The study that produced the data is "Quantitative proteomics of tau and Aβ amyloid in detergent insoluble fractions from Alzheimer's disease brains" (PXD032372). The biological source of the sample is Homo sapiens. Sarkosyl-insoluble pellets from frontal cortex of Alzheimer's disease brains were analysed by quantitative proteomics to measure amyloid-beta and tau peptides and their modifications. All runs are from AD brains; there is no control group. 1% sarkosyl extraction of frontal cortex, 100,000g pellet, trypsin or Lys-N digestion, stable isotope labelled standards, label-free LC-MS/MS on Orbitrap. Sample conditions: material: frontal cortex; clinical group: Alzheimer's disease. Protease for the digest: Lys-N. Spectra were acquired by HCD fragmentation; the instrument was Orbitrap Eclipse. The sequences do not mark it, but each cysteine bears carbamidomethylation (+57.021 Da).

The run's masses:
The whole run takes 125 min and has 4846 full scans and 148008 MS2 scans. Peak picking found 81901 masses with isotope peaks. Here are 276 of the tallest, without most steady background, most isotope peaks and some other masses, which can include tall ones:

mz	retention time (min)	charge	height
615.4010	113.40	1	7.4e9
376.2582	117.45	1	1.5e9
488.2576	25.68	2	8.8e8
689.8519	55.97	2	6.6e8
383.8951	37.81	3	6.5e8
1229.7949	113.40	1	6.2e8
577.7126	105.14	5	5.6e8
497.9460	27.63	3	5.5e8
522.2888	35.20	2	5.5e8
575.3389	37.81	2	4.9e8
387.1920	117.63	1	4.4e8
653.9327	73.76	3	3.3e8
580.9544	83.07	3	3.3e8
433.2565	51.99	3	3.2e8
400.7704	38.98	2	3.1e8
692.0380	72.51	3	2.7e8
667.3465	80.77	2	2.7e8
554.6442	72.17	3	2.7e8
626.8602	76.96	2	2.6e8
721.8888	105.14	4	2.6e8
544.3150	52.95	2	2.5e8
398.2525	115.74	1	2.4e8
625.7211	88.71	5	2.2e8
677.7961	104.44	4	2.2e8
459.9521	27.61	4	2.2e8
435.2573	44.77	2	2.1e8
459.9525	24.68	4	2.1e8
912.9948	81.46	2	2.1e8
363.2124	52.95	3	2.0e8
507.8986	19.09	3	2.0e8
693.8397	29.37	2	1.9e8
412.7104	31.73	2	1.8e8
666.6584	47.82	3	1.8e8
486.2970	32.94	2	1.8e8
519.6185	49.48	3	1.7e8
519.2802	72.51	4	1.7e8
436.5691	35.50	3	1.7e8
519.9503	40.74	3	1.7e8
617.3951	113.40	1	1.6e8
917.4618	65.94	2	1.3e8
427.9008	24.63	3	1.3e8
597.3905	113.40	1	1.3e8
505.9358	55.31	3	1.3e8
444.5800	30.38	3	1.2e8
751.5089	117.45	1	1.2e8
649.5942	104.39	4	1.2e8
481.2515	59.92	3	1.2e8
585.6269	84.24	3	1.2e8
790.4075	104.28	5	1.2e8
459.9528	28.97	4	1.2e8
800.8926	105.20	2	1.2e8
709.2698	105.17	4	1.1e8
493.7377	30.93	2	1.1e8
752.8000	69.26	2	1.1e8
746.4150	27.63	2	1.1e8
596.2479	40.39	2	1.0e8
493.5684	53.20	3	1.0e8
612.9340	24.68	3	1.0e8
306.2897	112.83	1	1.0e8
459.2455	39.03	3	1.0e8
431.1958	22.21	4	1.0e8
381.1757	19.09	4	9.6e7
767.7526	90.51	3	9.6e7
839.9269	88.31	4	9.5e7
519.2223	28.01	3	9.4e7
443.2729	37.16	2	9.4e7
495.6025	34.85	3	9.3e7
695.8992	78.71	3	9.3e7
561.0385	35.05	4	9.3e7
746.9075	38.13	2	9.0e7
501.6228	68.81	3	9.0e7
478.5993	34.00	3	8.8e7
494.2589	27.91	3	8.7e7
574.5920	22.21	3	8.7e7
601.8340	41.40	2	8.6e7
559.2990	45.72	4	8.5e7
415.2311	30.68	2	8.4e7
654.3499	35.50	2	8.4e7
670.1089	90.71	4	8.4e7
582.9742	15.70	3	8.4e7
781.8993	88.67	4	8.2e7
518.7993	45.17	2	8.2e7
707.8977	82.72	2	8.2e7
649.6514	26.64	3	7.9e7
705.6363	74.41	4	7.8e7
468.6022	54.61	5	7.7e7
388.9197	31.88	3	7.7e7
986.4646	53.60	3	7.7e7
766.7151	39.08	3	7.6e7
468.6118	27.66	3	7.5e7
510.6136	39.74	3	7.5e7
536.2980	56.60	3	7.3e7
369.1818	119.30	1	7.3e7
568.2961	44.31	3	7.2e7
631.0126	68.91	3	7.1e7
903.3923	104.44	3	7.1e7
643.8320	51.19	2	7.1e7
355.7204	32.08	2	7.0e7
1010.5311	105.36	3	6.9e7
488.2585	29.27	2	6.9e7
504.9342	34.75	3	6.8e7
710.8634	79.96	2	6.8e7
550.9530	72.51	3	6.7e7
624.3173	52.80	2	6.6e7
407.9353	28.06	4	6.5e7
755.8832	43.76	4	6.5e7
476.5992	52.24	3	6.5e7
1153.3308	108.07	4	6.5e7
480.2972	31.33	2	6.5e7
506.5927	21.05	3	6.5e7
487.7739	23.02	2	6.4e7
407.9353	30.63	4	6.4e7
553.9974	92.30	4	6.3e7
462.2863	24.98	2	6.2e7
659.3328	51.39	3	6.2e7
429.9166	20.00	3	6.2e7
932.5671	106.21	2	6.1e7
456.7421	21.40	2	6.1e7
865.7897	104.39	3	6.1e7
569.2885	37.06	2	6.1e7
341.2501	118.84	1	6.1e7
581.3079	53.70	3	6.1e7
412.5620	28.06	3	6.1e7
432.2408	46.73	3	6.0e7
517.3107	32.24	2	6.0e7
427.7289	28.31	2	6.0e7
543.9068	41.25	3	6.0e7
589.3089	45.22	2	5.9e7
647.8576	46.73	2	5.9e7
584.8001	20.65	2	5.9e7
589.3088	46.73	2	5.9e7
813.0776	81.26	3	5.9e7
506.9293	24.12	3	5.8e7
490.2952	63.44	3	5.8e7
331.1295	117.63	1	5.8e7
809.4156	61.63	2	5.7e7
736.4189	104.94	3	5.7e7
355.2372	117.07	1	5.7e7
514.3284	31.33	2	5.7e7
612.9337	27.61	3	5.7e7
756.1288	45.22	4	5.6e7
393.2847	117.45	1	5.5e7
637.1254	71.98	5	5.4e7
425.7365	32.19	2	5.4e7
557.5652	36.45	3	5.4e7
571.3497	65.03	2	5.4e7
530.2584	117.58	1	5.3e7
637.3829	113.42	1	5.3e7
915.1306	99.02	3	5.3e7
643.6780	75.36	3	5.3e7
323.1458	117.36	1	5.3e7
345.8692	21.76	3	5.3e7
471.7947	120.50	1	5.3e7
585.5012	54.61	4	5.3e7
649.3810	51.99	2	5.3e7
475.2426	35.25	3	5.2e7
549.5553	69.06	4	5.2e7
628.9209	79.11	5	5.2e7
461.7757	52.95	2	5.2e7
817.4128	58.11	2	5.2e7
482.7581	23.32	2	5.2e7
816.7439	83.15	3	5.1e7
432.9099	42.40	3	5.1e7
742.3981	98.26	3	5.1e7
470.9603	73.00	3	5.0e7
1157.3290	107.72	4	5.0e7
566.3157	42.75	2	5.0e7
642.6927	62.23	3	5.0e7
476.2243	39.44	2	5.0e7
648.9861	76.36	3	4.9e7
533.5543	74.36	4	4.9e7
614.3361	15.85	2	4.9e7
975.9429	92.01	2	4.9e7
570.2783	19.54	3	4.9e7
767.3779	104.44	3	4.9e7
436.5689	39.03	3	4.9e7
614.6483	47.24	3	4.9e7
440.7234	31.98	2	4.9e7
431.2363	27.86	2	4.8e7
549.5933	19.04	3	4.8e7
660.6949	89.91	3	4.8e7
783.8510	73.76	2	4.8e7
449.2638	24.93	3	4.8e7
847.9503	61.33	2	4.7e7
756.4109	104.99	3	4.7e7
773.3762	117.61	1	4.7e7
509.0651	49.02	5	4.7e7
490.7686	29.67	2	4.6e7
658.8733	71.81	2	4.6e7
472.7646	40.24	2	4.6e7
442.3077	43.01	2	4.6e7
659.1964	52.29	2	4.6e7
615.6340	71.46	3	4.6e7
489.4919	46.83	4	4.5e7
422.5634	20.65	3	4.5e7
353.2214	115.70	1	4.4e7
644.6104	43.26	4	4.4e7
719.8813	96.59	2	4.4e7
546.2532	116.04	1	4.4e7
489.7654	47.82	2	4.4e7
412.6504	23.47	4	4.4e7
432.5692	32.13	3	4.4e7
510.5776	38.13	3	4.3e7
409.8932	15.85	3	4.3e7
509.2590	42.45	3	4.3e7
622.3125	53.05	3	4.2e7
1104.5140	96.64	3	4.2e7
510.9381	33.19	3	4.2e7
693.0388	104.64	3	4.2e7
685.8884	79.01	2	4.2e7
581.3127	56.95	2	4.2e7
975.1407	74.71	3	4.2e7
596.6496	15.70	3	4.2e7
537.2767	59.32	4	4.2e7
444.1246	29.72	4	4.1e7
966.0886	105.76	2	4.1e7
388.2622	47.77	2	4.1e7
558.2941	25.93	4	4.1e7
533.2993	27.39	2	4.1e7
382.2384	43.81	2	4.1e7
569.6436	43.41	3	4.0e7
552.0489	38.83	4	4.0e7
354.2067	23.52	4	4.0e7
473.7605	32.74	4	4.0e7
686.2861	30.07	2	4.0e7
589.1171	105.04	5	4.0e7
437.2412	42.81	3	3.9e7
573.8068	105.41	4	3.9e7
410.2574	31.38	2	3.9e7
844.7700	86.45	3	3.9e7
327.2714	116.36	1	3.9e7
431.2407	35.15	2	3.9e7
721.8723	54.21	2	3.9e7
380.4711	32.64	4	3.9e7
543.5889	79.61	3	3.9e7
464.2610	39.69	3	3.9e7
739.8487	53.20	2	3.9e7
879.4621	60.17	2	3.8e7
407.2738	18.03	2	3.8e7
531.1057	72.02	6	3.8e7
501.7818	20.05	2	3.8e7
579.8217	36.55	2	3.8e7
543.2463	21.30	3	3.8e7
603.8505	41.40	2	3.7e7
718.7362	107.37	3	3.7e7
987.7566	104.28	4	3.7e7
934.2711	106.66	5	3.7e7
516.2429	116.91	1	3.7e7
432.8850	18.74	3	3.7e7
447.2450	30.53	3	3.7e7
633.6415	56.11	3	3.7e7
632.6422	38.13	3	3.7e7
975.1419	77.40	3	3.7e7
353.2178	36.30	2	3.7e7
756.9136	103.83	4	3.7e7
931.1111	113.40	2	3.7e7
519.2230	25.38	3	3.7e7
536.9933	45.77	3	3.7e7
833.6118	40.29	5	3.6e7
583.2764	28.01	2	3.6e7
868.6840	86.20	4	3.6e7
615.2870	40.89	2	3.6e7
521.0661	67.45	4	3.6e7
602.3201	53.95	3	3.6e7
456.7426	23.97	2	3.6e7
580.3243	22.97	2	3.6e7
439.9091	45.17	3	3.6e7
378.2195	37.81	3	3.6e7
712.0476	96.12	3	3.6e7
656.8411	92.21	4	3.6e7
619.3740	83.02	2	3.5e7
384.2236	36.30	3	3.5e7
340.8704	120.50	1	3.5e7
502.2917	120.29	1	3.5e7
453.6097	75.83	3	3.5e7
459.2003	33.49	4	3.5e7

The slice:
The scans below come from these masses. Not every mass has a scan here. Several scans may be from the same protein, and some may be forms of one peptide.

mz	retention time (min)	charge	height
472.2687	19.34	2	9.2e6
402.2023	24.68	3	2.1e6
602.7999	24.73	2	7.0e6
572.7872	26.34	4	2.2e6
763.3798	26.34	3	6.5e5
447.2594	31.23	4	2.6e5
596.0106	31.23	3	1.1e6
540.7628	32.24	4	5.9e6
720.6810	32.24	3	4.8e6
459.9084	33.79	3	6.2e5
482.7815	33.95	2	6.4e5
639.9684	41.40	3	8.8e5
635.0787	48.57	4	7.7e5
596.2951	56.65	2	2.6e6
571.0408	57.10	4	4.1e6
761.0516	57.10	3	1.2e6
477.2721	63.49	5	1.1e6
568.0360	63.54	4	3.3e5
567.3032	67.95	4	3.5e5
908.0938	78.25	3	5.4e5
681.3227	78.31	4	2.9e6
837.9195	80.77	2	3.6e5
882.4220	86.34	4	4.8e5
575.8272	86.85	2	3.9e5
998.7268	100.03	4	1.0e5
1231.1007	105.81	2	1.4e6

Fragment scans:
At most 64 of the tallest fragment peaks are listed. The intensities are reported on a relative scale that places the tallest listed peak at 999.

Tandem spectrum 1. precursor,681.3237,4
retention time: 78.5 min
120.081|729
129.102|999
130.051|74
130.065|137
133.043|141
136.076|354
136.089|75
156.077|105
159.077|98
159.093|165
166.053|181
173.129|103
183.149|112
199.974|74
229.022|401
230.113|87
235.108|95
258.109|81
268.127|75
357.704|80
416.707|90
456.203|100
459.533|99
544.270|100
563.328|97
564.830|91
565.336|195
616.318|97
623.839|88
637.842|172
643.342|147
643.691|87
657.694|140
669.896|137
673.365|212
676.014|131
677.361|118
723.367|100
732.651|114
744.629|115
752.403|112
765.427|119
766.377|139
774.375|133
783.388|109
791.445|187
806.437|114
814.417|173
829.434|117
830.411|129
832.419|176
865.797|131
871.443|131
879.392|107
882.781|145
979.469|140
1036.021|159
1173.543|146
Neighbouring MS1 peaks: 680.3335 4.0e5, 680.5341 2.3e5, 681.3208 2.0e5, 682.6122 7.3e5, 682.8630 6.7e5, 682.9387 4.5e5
Fragment annotation: 120.081: immonium F; 133.043: immonium C(cam); 159.093: immonium W; 230.113: y2; 416.707: b7++; 544.270: b10++; 830.411: b14++; 832.419: b7; 979.469: b17++; 1036.021: b18++; 1173.543: b20++
Proposed peptide: KESKEETPGTEWEKVAQLCDFNP
Probability: 90%

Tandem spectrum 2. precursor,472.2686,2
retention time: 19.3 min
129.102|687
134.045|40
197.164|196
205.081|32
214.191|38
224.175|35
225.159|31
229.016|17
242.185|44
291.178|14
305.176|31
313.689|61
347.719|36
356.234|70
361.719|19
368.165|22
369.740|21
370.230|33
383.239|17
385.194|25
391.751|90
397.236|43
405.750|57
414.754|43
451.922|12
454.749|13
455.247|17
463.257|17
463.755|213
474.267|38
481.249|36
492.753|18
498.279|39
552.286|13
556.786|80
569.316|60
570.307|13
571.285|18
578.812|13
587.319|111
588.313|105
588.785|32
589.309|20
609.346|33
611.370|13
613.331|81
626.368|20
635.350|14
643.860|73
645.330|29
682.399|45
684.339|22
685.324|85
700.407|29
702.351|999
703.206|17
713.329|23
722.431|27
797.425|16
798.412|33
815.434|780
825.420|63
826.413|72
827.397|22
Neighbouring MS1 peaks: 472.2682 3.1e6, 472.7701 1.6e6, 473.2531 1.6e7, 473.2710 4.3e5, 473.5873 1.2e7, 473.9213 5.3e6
Fragment annotation: 134.045: y1; 205.081: y2; 214.191: a2; 224.175: b2-H2O; 225.159: b2-NH3; 242.185: b2; 305.176: b5-NH3++; 313.689: b5++; 356.234: b3; 361.719: b6-NH3++; 370.230: b6++; 385.194: NNR internal; 397.236: b7-NH3++; 405.750: b7++; 463.257: precursor-H2O++; 463.755: precursor-NH3++; 474.267: y4; 498.279: INNR internal; 571.285: y5-NH3; 588.313: y5; 609.346: b5-NH3; 626.368: b5; 684.339: y6-H2O; 685.324: y6-NH3; 702.351: y6; 722.431: b6-NH3; 797.425: y7-H2O; 798.412: y7-NH3; 815.434: y7
Proposed peptide: KINNRIAD
Probability: 99%

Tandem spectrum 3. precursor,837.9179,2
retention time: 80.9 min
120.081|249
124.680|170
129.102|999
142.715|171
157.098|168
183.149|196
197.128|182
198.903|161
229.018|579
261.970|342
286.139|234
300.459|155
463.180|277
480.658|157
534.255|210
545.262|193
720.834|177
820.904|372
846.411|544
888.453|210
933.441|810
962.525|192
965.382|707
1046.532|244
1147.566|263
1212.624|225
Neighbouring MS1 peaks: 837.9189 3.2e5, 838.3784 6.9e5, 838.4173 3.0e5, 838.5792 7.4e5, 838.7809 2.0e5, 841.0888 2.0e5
Fragment annotation: 120.081: immonium F; 129.102: a2; 157.098: b2; 286.139: b3; 846.411: y8; 933.441: y9; 1046.532: y10; 1147.566: y11
Proposed peptide: GVEIETISPGDGRTFP
Probability: 90%

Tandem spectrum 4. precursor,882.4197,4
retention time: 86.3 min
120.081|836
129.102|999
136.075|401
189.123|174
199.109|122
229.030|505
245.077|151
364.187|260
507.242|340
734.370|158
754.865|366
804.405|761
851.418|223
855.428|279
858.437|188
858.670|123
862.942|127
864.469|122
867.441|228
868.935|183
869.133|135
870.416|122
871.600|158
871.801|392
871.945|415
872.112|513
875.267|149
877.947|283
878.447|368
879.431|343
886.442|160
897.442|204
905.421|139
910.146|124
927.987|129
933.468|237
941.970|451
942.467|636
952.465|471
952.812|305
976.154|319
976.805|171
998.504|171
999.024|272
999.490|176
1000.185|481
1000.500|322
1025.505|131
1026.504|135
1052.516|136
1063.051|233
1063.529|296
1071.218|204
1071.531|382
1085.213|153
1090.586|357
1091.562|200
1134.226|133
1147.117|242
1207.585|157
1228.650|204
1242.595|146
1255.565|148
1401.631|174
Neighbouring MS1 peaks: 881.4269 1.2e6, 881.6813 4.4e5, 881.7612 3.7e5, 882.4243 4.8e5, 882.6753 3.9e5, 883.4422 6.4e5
Fragment annotation: 120.081: immonium F; 136.075: immonium Y; 507.242: y5; 734.370: y7; 754.865: b14++; 804.405: b15++; 868.935: b16-H2O++; 877.947: b16++; 878.447: b16++ isotope; 879.431: y8-H2O; 897.442: y8; 933.468: b17-NH3++; 941.970: b17++; 942.467: b17++ isotope; 998.504: b18++; 1025.505: y10; 1026.504: y10 isotope; 1063.051: b19++; 1242.595: b22-H2O++; 1255.565: y12
Proposed peptide: KVTGTLDANRSSYDVFQLEFN[Deamidated]DGAYNIKDSTG
Probability: 65%
Close rivals: KVTGTLDANRSSYDVFQLEFNDGAYNIKDSTG picked at isotope +1 (prob. 15%); KVTGTLDANRSSYDVFQ[Deamidated]LEFNDGAYNIKDSTG (prob. 10%)

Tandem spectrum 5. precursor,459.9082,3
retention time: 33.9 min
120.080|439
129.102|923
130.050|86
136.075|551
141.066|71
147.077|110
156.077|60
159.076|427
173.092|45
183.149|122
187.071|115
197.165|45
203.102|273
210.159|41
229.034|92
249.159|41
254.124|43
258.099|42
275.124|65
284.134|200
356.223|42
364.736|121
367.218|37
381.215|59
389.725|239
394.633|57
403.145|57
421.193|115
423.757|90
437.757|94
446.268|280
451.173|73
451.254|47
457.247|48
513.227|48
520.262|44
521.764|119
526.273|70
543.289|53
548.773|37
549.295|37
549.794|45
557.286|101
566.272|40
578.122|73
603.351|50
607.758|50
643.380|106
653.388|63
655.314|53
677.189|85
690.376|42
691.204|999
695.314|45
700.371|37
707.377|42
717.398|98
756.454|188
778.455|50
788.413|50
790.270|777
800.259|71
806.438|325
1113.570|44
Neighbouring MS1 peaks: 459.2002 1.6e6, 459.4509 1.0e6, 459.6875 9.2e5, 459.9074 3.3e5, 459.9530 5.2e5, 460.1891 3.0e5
Fragment annotation: 120.080: immonium F; 356.223: b3; 457.247: b8++; 521.764: b9++; 548.773: b10-NH3++; 557.286: b10++; 1113.570: b10
Proposed peptide: KINNRASEEAFV
Probability: 90%

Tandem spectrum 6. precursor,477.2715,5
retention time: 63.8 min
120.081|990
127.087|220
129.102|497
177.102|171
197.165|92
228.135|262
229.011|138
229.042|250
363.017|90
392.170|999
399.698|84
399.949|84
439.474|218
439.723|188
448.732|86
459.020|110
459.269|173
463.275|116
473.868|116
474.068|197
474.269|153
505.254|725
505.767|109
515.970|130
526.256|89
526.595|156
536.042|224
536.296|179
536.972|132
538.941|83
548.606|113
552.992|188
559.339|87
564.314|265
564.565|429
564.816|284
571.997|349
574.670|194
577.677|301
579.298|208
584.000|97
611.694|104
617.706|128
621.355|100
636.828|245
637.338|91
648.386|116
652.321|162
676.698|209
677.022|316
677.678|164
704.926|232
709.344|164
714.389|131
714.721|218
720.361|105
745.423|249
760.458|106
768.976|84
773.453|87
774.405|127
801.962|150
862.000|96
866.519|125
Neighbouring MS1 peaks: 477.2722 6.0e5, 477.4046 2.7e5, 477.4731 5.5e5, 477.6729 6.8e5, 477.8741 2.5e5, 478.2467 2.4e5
Fragment annotation: 120.081: immonium F; 392.170: y3; 473.868: precursor-NH3^5; 474.068: precursor-NH3^5 isotope; 474.269: precursor-NH3^5 2nd isotope; 505.254: y4; 577.677: b15+++; 652.321: y5; 676.698: y17+++; 709.344: y6; 714.389: y18+++; 714.721: y18+++ isotope; 760.458: b13-NH3++; 768.976: b13++; 774.405: y13++
Proposed peptide: KLINRPIIVFRGEHGFIGCR
Probability: 90%

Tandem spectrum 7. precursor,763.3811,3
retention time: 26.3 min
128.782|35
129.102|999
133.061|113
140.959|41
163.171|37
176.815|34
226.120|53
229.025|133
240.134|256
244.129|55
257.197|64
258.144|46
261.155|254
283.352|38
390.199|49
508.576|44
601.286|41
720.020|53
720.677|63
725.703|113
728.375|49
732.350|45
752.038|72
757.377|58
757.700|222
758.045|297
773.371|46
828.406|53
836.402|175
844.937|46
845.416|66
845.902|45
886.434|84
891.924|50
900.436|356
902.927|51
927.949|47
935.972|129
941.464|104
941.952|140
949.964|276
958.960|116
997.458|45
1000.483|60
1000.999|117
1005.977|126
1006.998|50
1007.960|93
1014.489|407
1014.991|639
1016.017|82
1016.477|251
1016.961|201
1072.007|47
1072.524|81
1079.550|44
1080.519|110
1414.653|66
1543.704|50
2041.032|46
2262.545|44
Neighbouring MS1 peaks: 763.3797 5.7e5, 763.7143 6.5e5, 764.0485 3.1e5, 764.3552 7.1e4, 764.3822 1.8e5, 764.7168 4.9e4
Fragment annotation: 129.102: b2++; 133.061: y1; 240.134: EK-H2O internal; 244.129: y2-NH3; 257.197: b2; 258.144: EK internal; 261.155: y2; 390.199: y3; 720.677: y17+++; 728.375: b11++; 757.377: precursor-H2O+++; 757.700: precursor-NH3+++; 773.371: y12++; 836.402: b13++; 891.924: b14-NH3++; 900.436: b14++; 941.464: b15-NH3++; 949.964: b15++; 958.960: y15++; 1005.977: b16-NH3++; 1007.960: y16-NH3++; 1014.489: b16++; 1014.991: b16++ isotope; 1016.477: y16++; 1072.007: y17-NH3++; 1080.519: y17++
Proposed peptide: KKDLEEWNQRQSEQVEKN
Probability: 99%

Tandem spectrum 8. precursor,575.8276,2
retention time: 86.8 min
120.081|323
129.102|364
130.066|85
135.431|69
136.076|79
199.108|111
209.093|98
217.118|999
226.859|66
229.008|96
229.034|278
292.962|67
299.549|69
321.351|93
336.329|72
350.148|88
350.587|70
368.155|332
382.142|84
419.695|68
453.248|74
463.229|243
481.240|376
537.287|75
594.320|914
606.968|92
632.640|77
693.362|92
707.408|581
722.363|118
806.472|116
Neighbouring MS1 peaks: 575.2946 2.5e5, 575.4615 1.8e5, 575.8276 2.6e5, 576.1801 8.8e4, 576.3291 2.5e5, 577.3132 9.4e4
Fragment annotation: 199.108: y2-H2O; 217.118: y2; 350.148: b3-H2O; 368.155: b3; 453.248: a4; 463.229: b4-H2O; 481.240: b4; 594.320: b5; 707.408: b6; 806.472: b7
Proposed peptide: [Acetyl]-SHTILLVQPT
Probability: 99%

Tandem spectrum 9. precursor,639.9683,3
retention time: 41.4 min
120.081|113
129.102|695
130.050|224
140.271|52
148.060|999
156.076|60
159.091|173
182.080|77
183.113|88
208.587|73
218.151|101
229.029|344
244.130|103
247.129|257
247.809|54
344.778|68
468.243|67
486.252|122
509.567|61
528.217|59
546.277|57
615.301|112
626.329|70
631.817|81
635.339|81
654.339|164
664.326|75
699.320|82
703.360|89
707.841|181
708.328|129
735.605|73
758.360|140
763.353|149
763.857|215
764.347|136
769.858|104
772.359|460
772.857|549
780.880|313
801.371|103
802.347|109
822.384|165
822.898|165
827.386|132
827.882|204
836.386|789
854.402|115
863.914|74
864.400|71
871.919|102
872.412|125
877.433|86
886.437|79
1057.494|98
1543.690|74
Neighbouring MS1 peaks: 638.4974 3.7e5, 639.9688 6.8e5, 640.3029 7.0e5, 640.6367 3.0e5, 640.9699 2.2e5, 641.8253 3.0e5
Fragment annotation: 130.050: y1-H2O; 148.060: y1; 159.091: immonium W; 244.130: b2; 247.129: y2; 468.243: b4-H2O; 486.252: b4; 615.301: b5; 664.326: b10++; 699.320: b11-NH3++; 707.841: b11++; 763.353: b12-H2O++; 763.857: b12-NH3++; 772.359: b12++; 772.857: b12++ isotope; 801.371: b6; 827.386: b13-H2O++; 827.882: b13-NH3++; 836.386: b13++; 1543.690: b12
Proposed peptide: KDLEEWNQRQSEQVE
Probability: 99%

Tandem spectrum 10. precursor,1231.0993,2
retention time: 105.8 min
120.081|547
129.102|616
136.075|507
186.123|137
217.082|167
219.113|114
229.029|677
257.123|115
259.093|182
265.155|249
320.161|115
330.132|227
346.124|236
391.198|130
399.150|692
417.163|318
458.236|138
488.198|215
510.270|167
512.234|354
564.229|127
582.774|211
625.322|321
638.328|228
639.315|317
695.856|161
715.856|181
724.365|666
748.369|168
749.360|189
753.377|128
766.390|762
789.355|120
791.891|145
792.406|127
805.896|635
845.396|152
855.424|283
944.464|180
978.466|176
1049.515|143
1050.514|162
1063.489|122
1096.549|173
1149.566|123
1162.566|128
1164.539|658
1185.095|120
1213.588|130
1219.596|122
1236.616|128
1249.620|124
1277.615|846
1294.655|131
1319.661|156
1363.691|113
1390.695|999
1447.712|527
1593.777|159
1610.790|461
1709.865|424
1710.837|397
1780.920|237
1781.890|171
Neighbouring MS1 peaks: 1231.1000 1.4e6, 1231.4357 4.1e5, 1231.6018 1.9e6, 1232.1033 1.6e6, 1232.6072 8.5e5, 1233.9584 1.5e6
Fragment annotation: 120.081: immonium F; 136.075: immonium Y; 217.082: SE internal; 219.113: AF internal; 257.123: QQ internal; 259.093: EE internal; 265.155: y2; 320.161: GYV internal; 330.132: EEA internal; 346.124: SEE internal; 391.198: GYVA internal; 399.150: PDAD internal; 417.163: ASEE internal; 510.270: b4; 512.234: PDADI internal; 625.322: PDADII internal; 638.328: b5; 639.315: b11++; 695.856: b12++; 715.856: b13-NH3++; 724.365: b13++; 748.369: b6-H2O; 749.360: b6-NH3; 766.390: b6; 805.896: b14++; 855.424: b15++; 978.466: b8; 1049.515: b9; 1050.514: b9 isotope; 1063.489: b19++; 1164.539: b10; 1249.620: a11; 1277.615: b11; 1390.695: b12; 1447.712: b13; 1593.777: b14-NH3; 1610.790: b14; 1709.865: b15; 1780.920: b16
Proposed peptide: KAFYQQPDADIIGYVASEEAFV
Probability: 99%

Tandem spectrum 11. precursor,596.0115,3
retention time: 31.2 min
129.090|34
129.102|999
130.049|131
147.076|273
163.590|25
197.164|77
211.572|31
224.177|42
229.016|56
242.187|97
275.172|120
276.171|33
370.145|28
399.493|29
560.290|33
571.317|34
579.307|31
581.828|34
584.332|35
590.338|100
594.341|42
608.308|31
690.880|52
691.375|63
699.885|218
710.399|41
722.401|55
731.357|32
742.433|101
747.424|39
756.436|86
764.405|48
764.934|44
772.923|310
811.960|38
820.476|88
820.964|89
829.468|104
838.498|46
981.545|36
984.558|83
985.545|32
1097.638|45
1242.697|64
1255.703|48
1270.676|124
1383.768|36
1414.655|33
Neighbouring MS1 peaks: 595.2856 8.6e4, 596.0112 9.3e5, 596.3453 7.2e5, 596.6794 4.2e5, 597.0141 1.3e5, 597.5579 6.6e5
Fragment annotation: 130.049: y1-NH3; 147.076: y1; 224.177: b2-H2O; 242.187: b2; 275.172: y2; 590.338: precursor-NH3+++; 594.341: b11++; 690.880: b13-H2O++; 691.375: b13-NH3++; 699.885: b13++; 722.401: y13++; 747.424: b14-H2O++; 756.436: b14++; 764.405: y14-NH3++; 772.923: y14++; 811.960: b15-NH3++; 820.476: b15++; 820.964: y15-NH3++; 829.468: y15++; 984.558: y8; 1097.638: y9; 1255.703: y11
Proposed peptide: KLTSTSAITRQPNIKQ
Probability: 99%

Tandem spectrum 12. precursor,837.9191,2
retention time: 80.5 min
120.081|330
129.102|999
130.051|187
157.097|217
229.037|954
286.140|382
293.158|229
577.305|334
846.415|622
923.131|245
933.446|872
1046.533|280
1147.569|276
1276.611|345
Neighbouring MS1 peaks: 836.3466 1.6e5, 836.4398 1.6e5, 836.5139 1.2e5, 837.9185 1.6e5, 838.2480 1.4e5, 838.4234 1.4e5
Same precursor as scan 3 and at about the same time. Recurring here: that scan's b2, b3, y8, y9, y10 and y11.
Fragment annotation: 120.081: immonium F; 129.102: a2; 157.097: b2; 286.140: b3; 577.305: y5; 846.415: y8; 933.446: y9; 1046.533: y10; 1147.569: y11; 1276.611: y12
Proposed peptide: GVEIETISPGDGRTFP
Probability: 99%

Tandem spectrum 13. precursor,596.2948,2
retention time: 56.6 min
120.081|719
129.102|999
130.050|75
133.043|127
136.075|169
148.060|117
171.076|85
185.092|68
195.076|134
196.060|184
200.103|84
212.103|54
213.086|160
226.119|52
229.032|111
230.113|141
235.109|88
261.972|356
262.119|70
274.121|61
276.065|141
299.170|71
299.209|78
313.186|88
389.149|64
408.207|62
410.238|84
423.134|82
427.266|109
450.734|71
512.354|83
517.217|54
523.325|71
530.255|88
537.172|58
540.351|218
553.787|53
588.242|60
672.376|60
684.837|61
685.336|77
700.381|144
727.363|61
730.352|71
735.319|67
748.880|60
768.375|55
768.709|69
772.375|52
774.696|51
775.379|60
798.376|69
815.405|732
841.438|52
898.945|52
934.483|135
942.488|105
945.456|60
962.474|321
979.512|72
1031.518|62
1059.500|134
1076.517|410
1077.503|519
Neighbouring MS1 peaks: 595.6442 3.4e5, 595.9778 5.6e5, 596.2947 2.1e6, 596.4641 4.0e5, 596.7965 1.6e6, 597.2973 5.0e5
Fragment annotation: 120.081: immonium F; 133.043: immonium C(cam); 212.103: y2-H2O; 213.086: y2-NH3; 230.113: y2; 299.170: VAQ internal; 299.209: b3; 313.186: AQL internal; 389.149: LCD internal; 408.207: b7++; 410.238: b4-NH3; 423.134: CDF internal; 427.266: b4; 512.354: a5; 523.325: b5-NH3; 530.255: b9-NH3++; 537.172: CDFN internal; 540.351: b5; 700.381: b6; 798.376: b7-NH3; 815.405: b7; 934.483: a8; 945.456: b8-NH3; 962.474: b8; 1059.500: b9-NH3; 1076.517: b9
Proposed peptide: KVAQLCDFNP
Probability: 99%

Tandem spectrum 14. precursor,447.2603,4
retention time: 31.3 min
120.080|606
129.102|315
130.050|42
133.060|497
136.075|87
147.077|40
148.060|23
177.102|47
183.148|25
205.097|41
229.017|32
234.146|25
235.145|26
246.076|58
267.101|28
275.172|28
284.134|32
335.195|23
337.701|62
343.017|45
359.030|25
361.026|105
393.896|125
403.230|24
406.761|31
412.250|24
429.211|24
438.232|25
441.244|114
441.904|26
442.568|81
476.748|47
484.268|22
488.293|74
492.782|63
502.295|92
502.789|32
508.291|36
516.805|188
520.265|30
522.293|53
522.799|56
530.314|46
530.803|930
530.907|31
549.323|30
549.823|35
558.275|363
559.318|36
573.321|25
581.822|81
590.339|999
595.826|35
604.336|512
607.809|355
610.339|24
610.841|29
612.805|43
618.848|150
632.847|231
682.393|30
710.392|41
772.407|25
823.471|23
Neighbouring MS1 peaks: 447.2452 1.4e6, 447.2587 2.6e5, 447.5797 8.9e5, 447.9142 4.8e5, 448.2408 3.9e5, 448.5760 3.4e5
Fragment annotation: 130.050: y1-NH3; 147.077: y1; 275.172: y2; 412.250: b4-H2O; 484.268: y8-NH3++; 492.782: y8++; 502.295: y4; 530.314: b10++; 549.323: y9++; 549.823: y9++ isotope; 710.392: y6-NH3
Proposed peptide: KLTSTSAITRQPNIKQ
Probability: 90%

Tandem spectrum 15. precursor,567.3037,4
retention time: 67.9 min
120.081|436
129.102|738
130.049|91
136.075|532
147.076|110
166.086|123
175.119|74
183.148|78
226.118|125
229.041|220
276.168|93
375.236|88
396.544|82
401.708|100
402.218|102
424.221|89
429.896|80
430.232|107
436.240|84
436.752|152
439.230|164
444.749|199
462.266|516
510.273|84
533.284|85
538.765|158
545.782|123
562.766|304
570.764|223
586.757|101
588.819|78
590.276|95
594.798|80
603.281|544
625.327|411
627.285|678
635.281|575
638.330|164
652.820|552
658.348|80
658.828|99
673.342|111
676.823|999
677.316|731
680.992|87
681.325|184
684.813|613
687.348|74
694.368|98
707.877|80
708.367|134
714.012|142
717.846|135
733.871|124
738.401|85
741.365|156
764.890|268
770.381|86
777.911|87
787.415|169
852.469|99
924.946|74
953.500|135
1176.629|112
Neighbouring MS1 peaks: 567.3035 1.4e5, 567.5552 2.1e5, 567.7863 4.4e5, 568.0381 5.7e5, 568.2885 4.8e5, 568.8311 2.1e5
Fragment annotation: 136.075: immonium Y; 175.119: y1; 276.168: y2; 375.236: y3; 396.544: b10+++; 402.218: b3; 439.230: b11+++; 462.266: y4; 510.273: b13+++; 545.782: b9++; 588.819: y10++; 625.327: y5; 638.330: b5; 658.348: b11++; 707.877: b12++; 738.401: y6; 764.890: b13++; 852.469: y7; 953.500: b8; 1176.629: y10
Proposed peptide: KWSVHIAMHPQVNIYSVTR
Probability: 99%

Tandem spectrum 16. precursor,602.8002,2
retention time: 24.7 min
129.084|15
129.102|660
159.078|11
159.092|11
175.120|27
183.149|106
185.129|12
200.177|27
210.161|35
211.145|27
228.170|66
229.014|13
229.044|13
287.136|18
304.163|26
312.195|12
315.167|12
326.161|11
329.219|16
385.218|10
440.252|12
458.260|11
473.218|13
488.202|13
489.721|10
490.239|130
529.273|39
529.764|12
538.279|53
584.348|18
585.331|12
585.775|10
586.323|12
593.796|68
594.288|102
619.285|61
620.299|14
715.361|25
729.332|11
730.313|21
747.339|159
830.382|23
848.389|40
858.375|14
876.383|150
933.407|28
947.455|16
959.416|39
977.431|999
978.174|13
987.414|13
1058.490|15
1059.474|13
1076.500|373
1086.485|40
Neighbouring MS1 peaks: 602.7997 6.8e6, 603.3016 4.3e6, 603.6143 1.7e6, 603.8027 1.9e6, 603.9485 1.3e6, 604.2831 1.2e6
Fragment annotation: 159.092: immonium W; 200.177: a2; 210.161: b2-H2O; 211.145: b2-NH3; 228.170: b2; 287.136: y2-NH3; 304.163: y2; 312.195: b3-NH3; 329.219: b3; 440.252: b4-H2O; 458.260: b4; 473.218: y3-NH3; 490.239: y3; 529.273: b8++; 586.323: b5; 593.796: precursor-H2O++; 594.288: precursor-NH3++; 619.285: y4; 715.361: b6; 729.332: y5-H2O; 730.313: y5-NH3; 747.339: y5; 858.375: y6-H2O; 876.383: y6; 959.416: y7-H2O; 977.431: y7; 1058.490: y8-H2O; 1059.474: y8-NH3; 1076.500: y8
Proposed peptide: KVTEQEWRE
Probability: 99%

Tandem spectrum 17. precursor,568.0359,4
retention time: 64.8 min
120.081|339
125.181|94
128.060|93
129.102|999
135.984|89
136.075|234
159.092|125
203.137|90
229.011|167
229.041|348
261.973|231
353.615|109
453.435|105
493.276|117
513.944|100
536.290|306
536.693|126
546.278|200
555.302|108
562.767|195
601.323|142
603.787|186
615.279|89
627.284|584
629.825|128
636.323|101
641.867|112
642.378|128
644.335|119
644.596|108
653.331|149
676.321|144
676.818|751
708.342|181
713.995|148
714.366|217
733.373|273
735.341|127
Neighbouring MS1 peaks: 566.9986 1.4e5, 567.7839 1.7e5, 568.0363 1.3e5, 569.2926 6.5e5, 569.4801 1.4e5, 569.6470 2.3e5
Fragment annotation: none
Proposed peptide: no confident match

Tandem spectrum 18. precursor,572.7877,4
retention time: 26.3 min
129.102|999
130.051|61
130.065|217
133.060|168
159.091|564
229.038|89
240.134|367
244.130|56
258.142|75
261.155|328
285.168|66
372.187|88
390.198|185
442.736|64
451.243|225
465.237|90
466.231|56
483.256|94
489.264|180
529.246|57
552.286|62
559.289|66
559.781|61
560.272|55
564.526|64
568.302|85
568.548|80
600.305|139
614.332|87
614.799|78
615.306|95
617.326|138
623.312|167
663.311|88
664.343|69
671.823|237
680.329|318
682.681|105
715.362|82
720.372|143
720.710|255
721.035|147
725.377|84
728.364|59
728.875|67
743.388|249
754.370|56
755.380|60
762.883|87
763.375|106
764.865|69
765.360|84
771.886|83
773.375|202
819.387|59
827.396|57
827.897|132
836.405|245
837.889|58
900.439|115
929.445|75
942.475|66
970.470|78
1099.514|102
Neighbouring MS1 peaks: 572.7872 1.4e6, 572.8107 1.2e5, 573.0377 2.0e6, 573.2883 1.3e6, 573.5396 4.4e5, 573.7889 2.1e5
The same neutral mass as scan 7, at another charge and at about the same time. The peaks in common include scan 7's b2++, b11++, b13++, b14++, y1, y2, y3 and y12++.
Fragment annotation: 129.102: b2++; 133.060: y1; 159.091: immonium W; 240.134: EK-H2O internal; 244.130: y2-NH3; 258.142: EK internal; 261.155: y2; 285.168: QR internal; 372.187: y3-H2O; 390.198: y3; 465.237: b7++; 489.264: y4; 559.289: y9++; 600.305: y5-NH3; 614.799: y10-NH3++; 615.306: y10-NH3++ isotope; 617.326: y5; 623.312: y10++; 664.343: b10++; 671.823: y11-NH3++; 680.329: y11++; 725.377: b6-H2O; 728.364: b11++; 743.388: b6; 762.883: b12-H2O++; 763.375: b12-NH3++; 764.865: y12-NH3++; 771.886: b12++; 773.375: y12++; 827.396: b13-H2O++; 827.897: b13-NH3++; 836.405: b13++; 837.889: y13++; 900.439: b14++
Proposed peptide: KKDLEEWNQRQSEQVEKN
Probability: 99%

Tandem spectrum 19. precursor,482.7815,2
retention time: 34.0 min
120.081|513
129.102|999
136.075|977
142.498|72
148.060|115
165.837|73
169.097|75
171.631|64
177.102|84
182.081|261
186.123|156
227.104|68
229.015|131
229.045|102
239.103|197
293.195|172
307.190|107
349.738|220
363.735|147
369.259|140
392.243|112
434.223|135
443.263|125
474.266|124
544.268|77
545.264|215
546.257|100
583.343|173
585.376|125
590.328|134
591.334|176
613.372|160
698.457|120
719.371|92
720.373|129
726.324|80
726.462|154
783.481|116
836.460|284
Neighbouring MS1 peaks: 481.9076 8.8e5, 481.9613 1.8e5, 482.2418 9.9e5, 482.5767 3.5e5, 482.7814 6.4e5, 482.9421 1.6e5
Fragment annotation: 136.075: immonium Y; 182.081: y1; 239.103: y2; 307.190: b5++; 363.735: b6++; 392.243: b7++; 474.266: precursor-NH3++; 613.372: b5; 726.462: b6; 783.481: b7; 836.460: y7
Proposed peptide: KNRTILGY
Probability: 80%
Likely co-fragmented peptide: KSAVGFEYQGKTE [z=3] - 148.060: y1; 434.223: y4; 443.263: b5; 590.328: b6; 719.371: b7

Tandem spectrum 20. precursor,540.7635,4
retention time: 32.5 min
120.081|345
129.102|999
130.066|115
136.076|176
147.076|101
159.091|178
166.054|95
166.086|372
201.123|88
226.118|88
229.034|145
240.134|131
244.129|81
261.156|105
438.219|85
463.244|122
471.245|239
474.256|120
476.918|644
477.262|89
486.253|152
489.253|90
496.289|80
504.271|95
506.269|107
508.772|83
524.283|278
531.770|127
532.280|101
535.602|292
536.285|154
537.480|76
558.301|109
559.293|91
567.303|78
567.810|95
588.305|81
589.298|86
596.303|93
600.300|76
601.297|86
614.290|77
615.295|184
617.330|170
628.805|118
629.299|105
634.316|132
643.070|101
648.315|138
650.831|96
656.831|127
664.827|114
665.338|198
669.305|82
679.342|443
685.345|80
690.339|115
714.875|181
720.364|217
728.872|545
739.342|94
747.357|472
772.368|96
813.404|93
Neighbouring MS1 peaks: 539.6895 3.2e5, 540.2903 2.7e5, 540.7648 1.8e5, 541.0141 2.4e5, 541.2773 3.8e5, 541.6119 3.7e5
Against scan 18, the neutral mass is about 128.10 Da lighter. The peaks in common include scan 18's y2, y5 and y9++. Shifted by that mass, divided by the ion's charge: scan 18's b6 to 615.295 (b5 here), b10++ to 600.300 (b9++ here), b13++ to 772.368 (b12++ here).
Fragment annotation: 159.091: immonium W; 226.118: b2-H2O; 244.129: b2; 261.156: y2; 486.253: b4; 559.293: y9++; 600.300: b9++; 615.295: b5; 617.330: y5; 772.368: b12++
Proposed peptide: KDLEEWNQRQSEQVEKN
Probability: 90%

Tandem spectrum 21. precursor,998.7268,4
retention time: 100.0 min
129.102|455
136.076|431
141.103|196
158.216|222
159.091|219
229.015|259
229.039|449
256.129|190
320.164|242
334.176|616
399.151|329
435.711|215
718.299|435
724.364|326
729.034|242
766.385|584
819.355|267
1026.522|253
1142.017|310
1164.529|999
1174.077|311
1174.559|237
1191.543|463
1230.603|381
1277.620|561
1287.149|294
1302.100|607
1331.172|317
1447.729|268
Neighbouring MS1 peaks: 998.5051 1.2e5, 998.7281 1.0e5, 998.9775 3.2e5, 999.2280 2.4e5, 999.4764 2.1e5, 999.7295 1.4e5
Compared with scan 10, the neutral mass is about 1530.69 Da heavier. The peaks in common include that scan's b6, b10, b11, b13 and b13++.
Fragment annotation: 136.076: immonium Y; 159.091: immonium W; 256.129: TPG internal; 334.176: IGY internal; 399.151: PDAD internal; 718.299: y6; 724.364: b13++; 766.385: b6; 819.355: y7; 1142.017: y20++; 1164.529: b10; 1191.543: y21++; 1277.620: b11; 1447.729: b13
Proposed peptide: KAFYQQPDADIIGYVASEEAFVKESKEETPGTEWE
Probability: 60%

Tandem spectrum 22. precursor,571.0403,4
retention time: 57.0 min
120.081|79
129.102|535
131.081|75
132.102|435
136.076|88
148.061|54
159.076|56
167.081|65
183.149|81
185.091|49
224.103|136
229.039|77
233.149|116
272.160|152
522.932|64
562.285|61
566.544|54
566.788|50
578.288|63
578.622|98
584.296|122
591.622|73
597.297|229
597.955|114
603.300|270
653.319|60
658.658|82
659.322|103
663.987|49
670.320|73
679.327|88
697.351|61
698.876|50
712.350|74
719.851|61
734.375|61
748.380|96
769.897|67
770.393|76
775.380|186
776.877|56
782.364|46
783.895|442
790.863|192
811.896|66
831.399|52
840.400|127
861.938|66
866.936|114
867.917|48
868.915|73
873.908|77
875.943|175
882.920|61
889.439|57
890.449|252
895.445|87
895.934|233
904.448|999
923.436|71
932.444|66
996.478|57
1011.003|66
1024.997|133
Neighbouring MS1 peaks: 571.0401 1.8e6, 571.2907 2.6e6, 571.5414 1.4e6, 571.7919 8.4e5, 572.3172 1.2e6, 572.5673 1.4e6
Fragment annotation: 120.081: immonium F; 131.081: GT-CO internal; 132.102: y1; 136.076: immonium Y; 159.076: GT internal; 167.081: PS-H2O internal; 185.091: PS internal; 233.149: y2; 272.160: y3-H2O; 522.932: b13+++; 566.544: precursor-H2O++++; 566.788: precursor-NH3++++; 584.296: b15+++; 603.300: b16+++; 697.351: y8-H2O; 748.380: b12++; 775.380: b13-NH3++; 783.895: b13++; 840.400: y16++; 866.936: b15-H2O++; 875.943: b15++; 895.445: b16-H2O++; 895.934: b16-NH3++; 904.448: b16++; 996.478: b18++; 1024.997: b19++
Proposed peptide: KVAFRDCEGRYLAPSGPSGTL
Probability: 90%

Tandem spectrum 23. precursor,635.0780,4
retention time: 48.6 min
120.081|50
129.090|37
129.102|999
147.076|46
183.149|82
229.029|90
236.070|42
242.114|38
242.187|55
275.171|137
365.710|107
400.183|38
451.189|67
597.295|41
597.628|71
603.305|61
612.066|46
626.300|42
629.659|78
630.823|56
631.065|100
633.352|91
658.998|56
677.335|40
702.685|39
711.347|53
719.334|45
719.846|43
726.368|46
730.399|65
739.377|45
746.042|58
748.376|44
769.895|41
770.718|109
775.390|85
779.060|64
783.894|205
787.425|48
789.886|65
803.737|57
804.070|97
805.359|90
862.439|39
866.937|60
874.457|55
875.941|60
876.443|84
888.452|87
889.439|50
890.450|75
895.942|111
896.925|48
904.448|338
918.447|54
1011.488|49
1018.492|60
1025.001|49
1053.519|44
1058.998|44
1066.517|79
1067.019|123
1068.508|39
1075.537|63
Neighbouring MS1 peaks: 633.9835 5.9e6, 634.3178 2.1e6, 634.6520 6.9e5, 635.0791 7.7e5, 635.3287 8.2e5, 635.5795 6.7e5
Against scan 22, the neutral mass is about 256.15 Da heavier. Recurring here: that scan's b12++, b13++, b15++, b16++, b16+++ and b19++.
Fragment annotation: 120.081: immonium F; 147.076: y2; 242.114: PSG internal; 275.171: y3; 365.710: y8++; 603.305: b16+++; 630.823: precursor-NH3++++; 633.352: y7; 730.399: y8; 739.377: b12-H2O++; 748.376: b12++; 770.718: y22+++; 775.390: b13-NH3++; 783.894: b13++; 787.425: y9; 803.737: y23+++; 804.070: y23+++ isotope; 866.937: b15-H2O++; 874.457: y10; 875.941: b15++; 876.443: b15++ isotope; 895.942: b16-NH3++; 904.448: b16++; 1025.001: b19++; 1066.517: b20-H2O++; 1067.019: b20-NH3++; 1075.537: b20++
Proposed peptide: KVAFRDCEGRYLAPSGPSGTLKAG
Probability: 99%

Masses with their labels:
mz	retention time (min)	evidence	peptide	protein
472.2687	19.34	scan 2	KINNRIAD	CLTB
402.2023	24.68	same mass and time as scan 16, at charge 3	KVTEQEWRE	CLTB
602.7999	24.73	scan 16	KVTEQEWRE	CLTB
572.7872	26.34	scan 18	KKDLEEWNQRQSEQVEKN	CLTB
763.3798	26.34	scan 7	KKDLEEWNQRQSEQVEKN	CLTB
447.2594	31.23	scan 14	KLTSTSAITRQPNIKQ	PACS1
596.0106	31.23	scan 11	KLTSTSAITRQPNIKQ	PACS1
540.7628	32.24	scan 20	KDLEEWNQRQSEQVEKN	CLTB
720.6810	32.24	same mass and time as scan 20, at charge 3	KDLEEWNQRQSEQVEKN	CLTB
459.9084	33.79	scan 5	KINNRASEEAFV	a variant or close relative of CLTB
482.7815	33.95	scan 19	KNRTILGY (uncertain)	PACS1 (or a close relative), if the peptide is right
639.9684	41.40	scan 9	KDLEEWNQRQSEQVE	CLTB
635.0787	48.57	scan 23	KVAFRDCEGRYLAPSGPSGTLKAG	FSCN1
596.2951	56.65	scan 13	KVAQLCDFNP	CLTB
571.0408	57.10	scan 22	KVAFRDCEGRYLAPSGPSGTL	FSCN1
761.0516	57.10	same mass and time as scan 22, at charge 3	KVAFRDCEGRYLAPSGPSGTL	FSCN1
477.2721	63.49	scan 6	KLINRPIIVFRGEHGFIGCR	FSCN1
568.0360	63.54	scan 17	unlabelled	-
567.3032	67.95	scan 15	KWSVHIAMHPQVNIYSVTR	FSCN1
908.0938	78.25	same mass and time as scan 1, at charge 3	KESKEETPGTEWEKVAQLCDFNP	CLTB
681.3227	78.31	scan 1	KESKEETPGTEWEKVAQLCDFNP	CLTB
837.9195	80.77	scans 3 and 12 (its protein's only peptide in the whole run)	GVEIETISPGDGRTFP	FKBP1B (rests on one peptide)
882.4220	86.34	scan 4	KVTGTLDANRSSYDVFQLEFN[Deamidated]DGAYNIKDSTG (uncertain)	FSCN1
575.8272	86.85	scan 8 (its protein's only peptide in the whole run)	[Acetyl]-SHTILLVQPT	ERH (rests on one peptide)
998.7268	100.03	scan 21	KAFYQQPDADIIGYVASEEAFVKESKEETPGTEWE (uncertain)	CLTB, if the peptide is right
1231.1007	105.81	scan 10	KAFYQQPDADIIGYVASEEAFV	CLTB

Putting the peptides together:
- Scans 1, 2, 5, 7, 9, 10, 13, 16, 18 and 20: 9 peptides of Clathrin light chain B (CLTB, P09497) or of its close relatives. Scan 21 may belong here too.
- Scans 4, 6, 15, 22 and 23: 5 peptides of Fascin (FSCN1, Q16658). These scans cover residues 131-149, 220-243 and 379-430 of its 493 residues.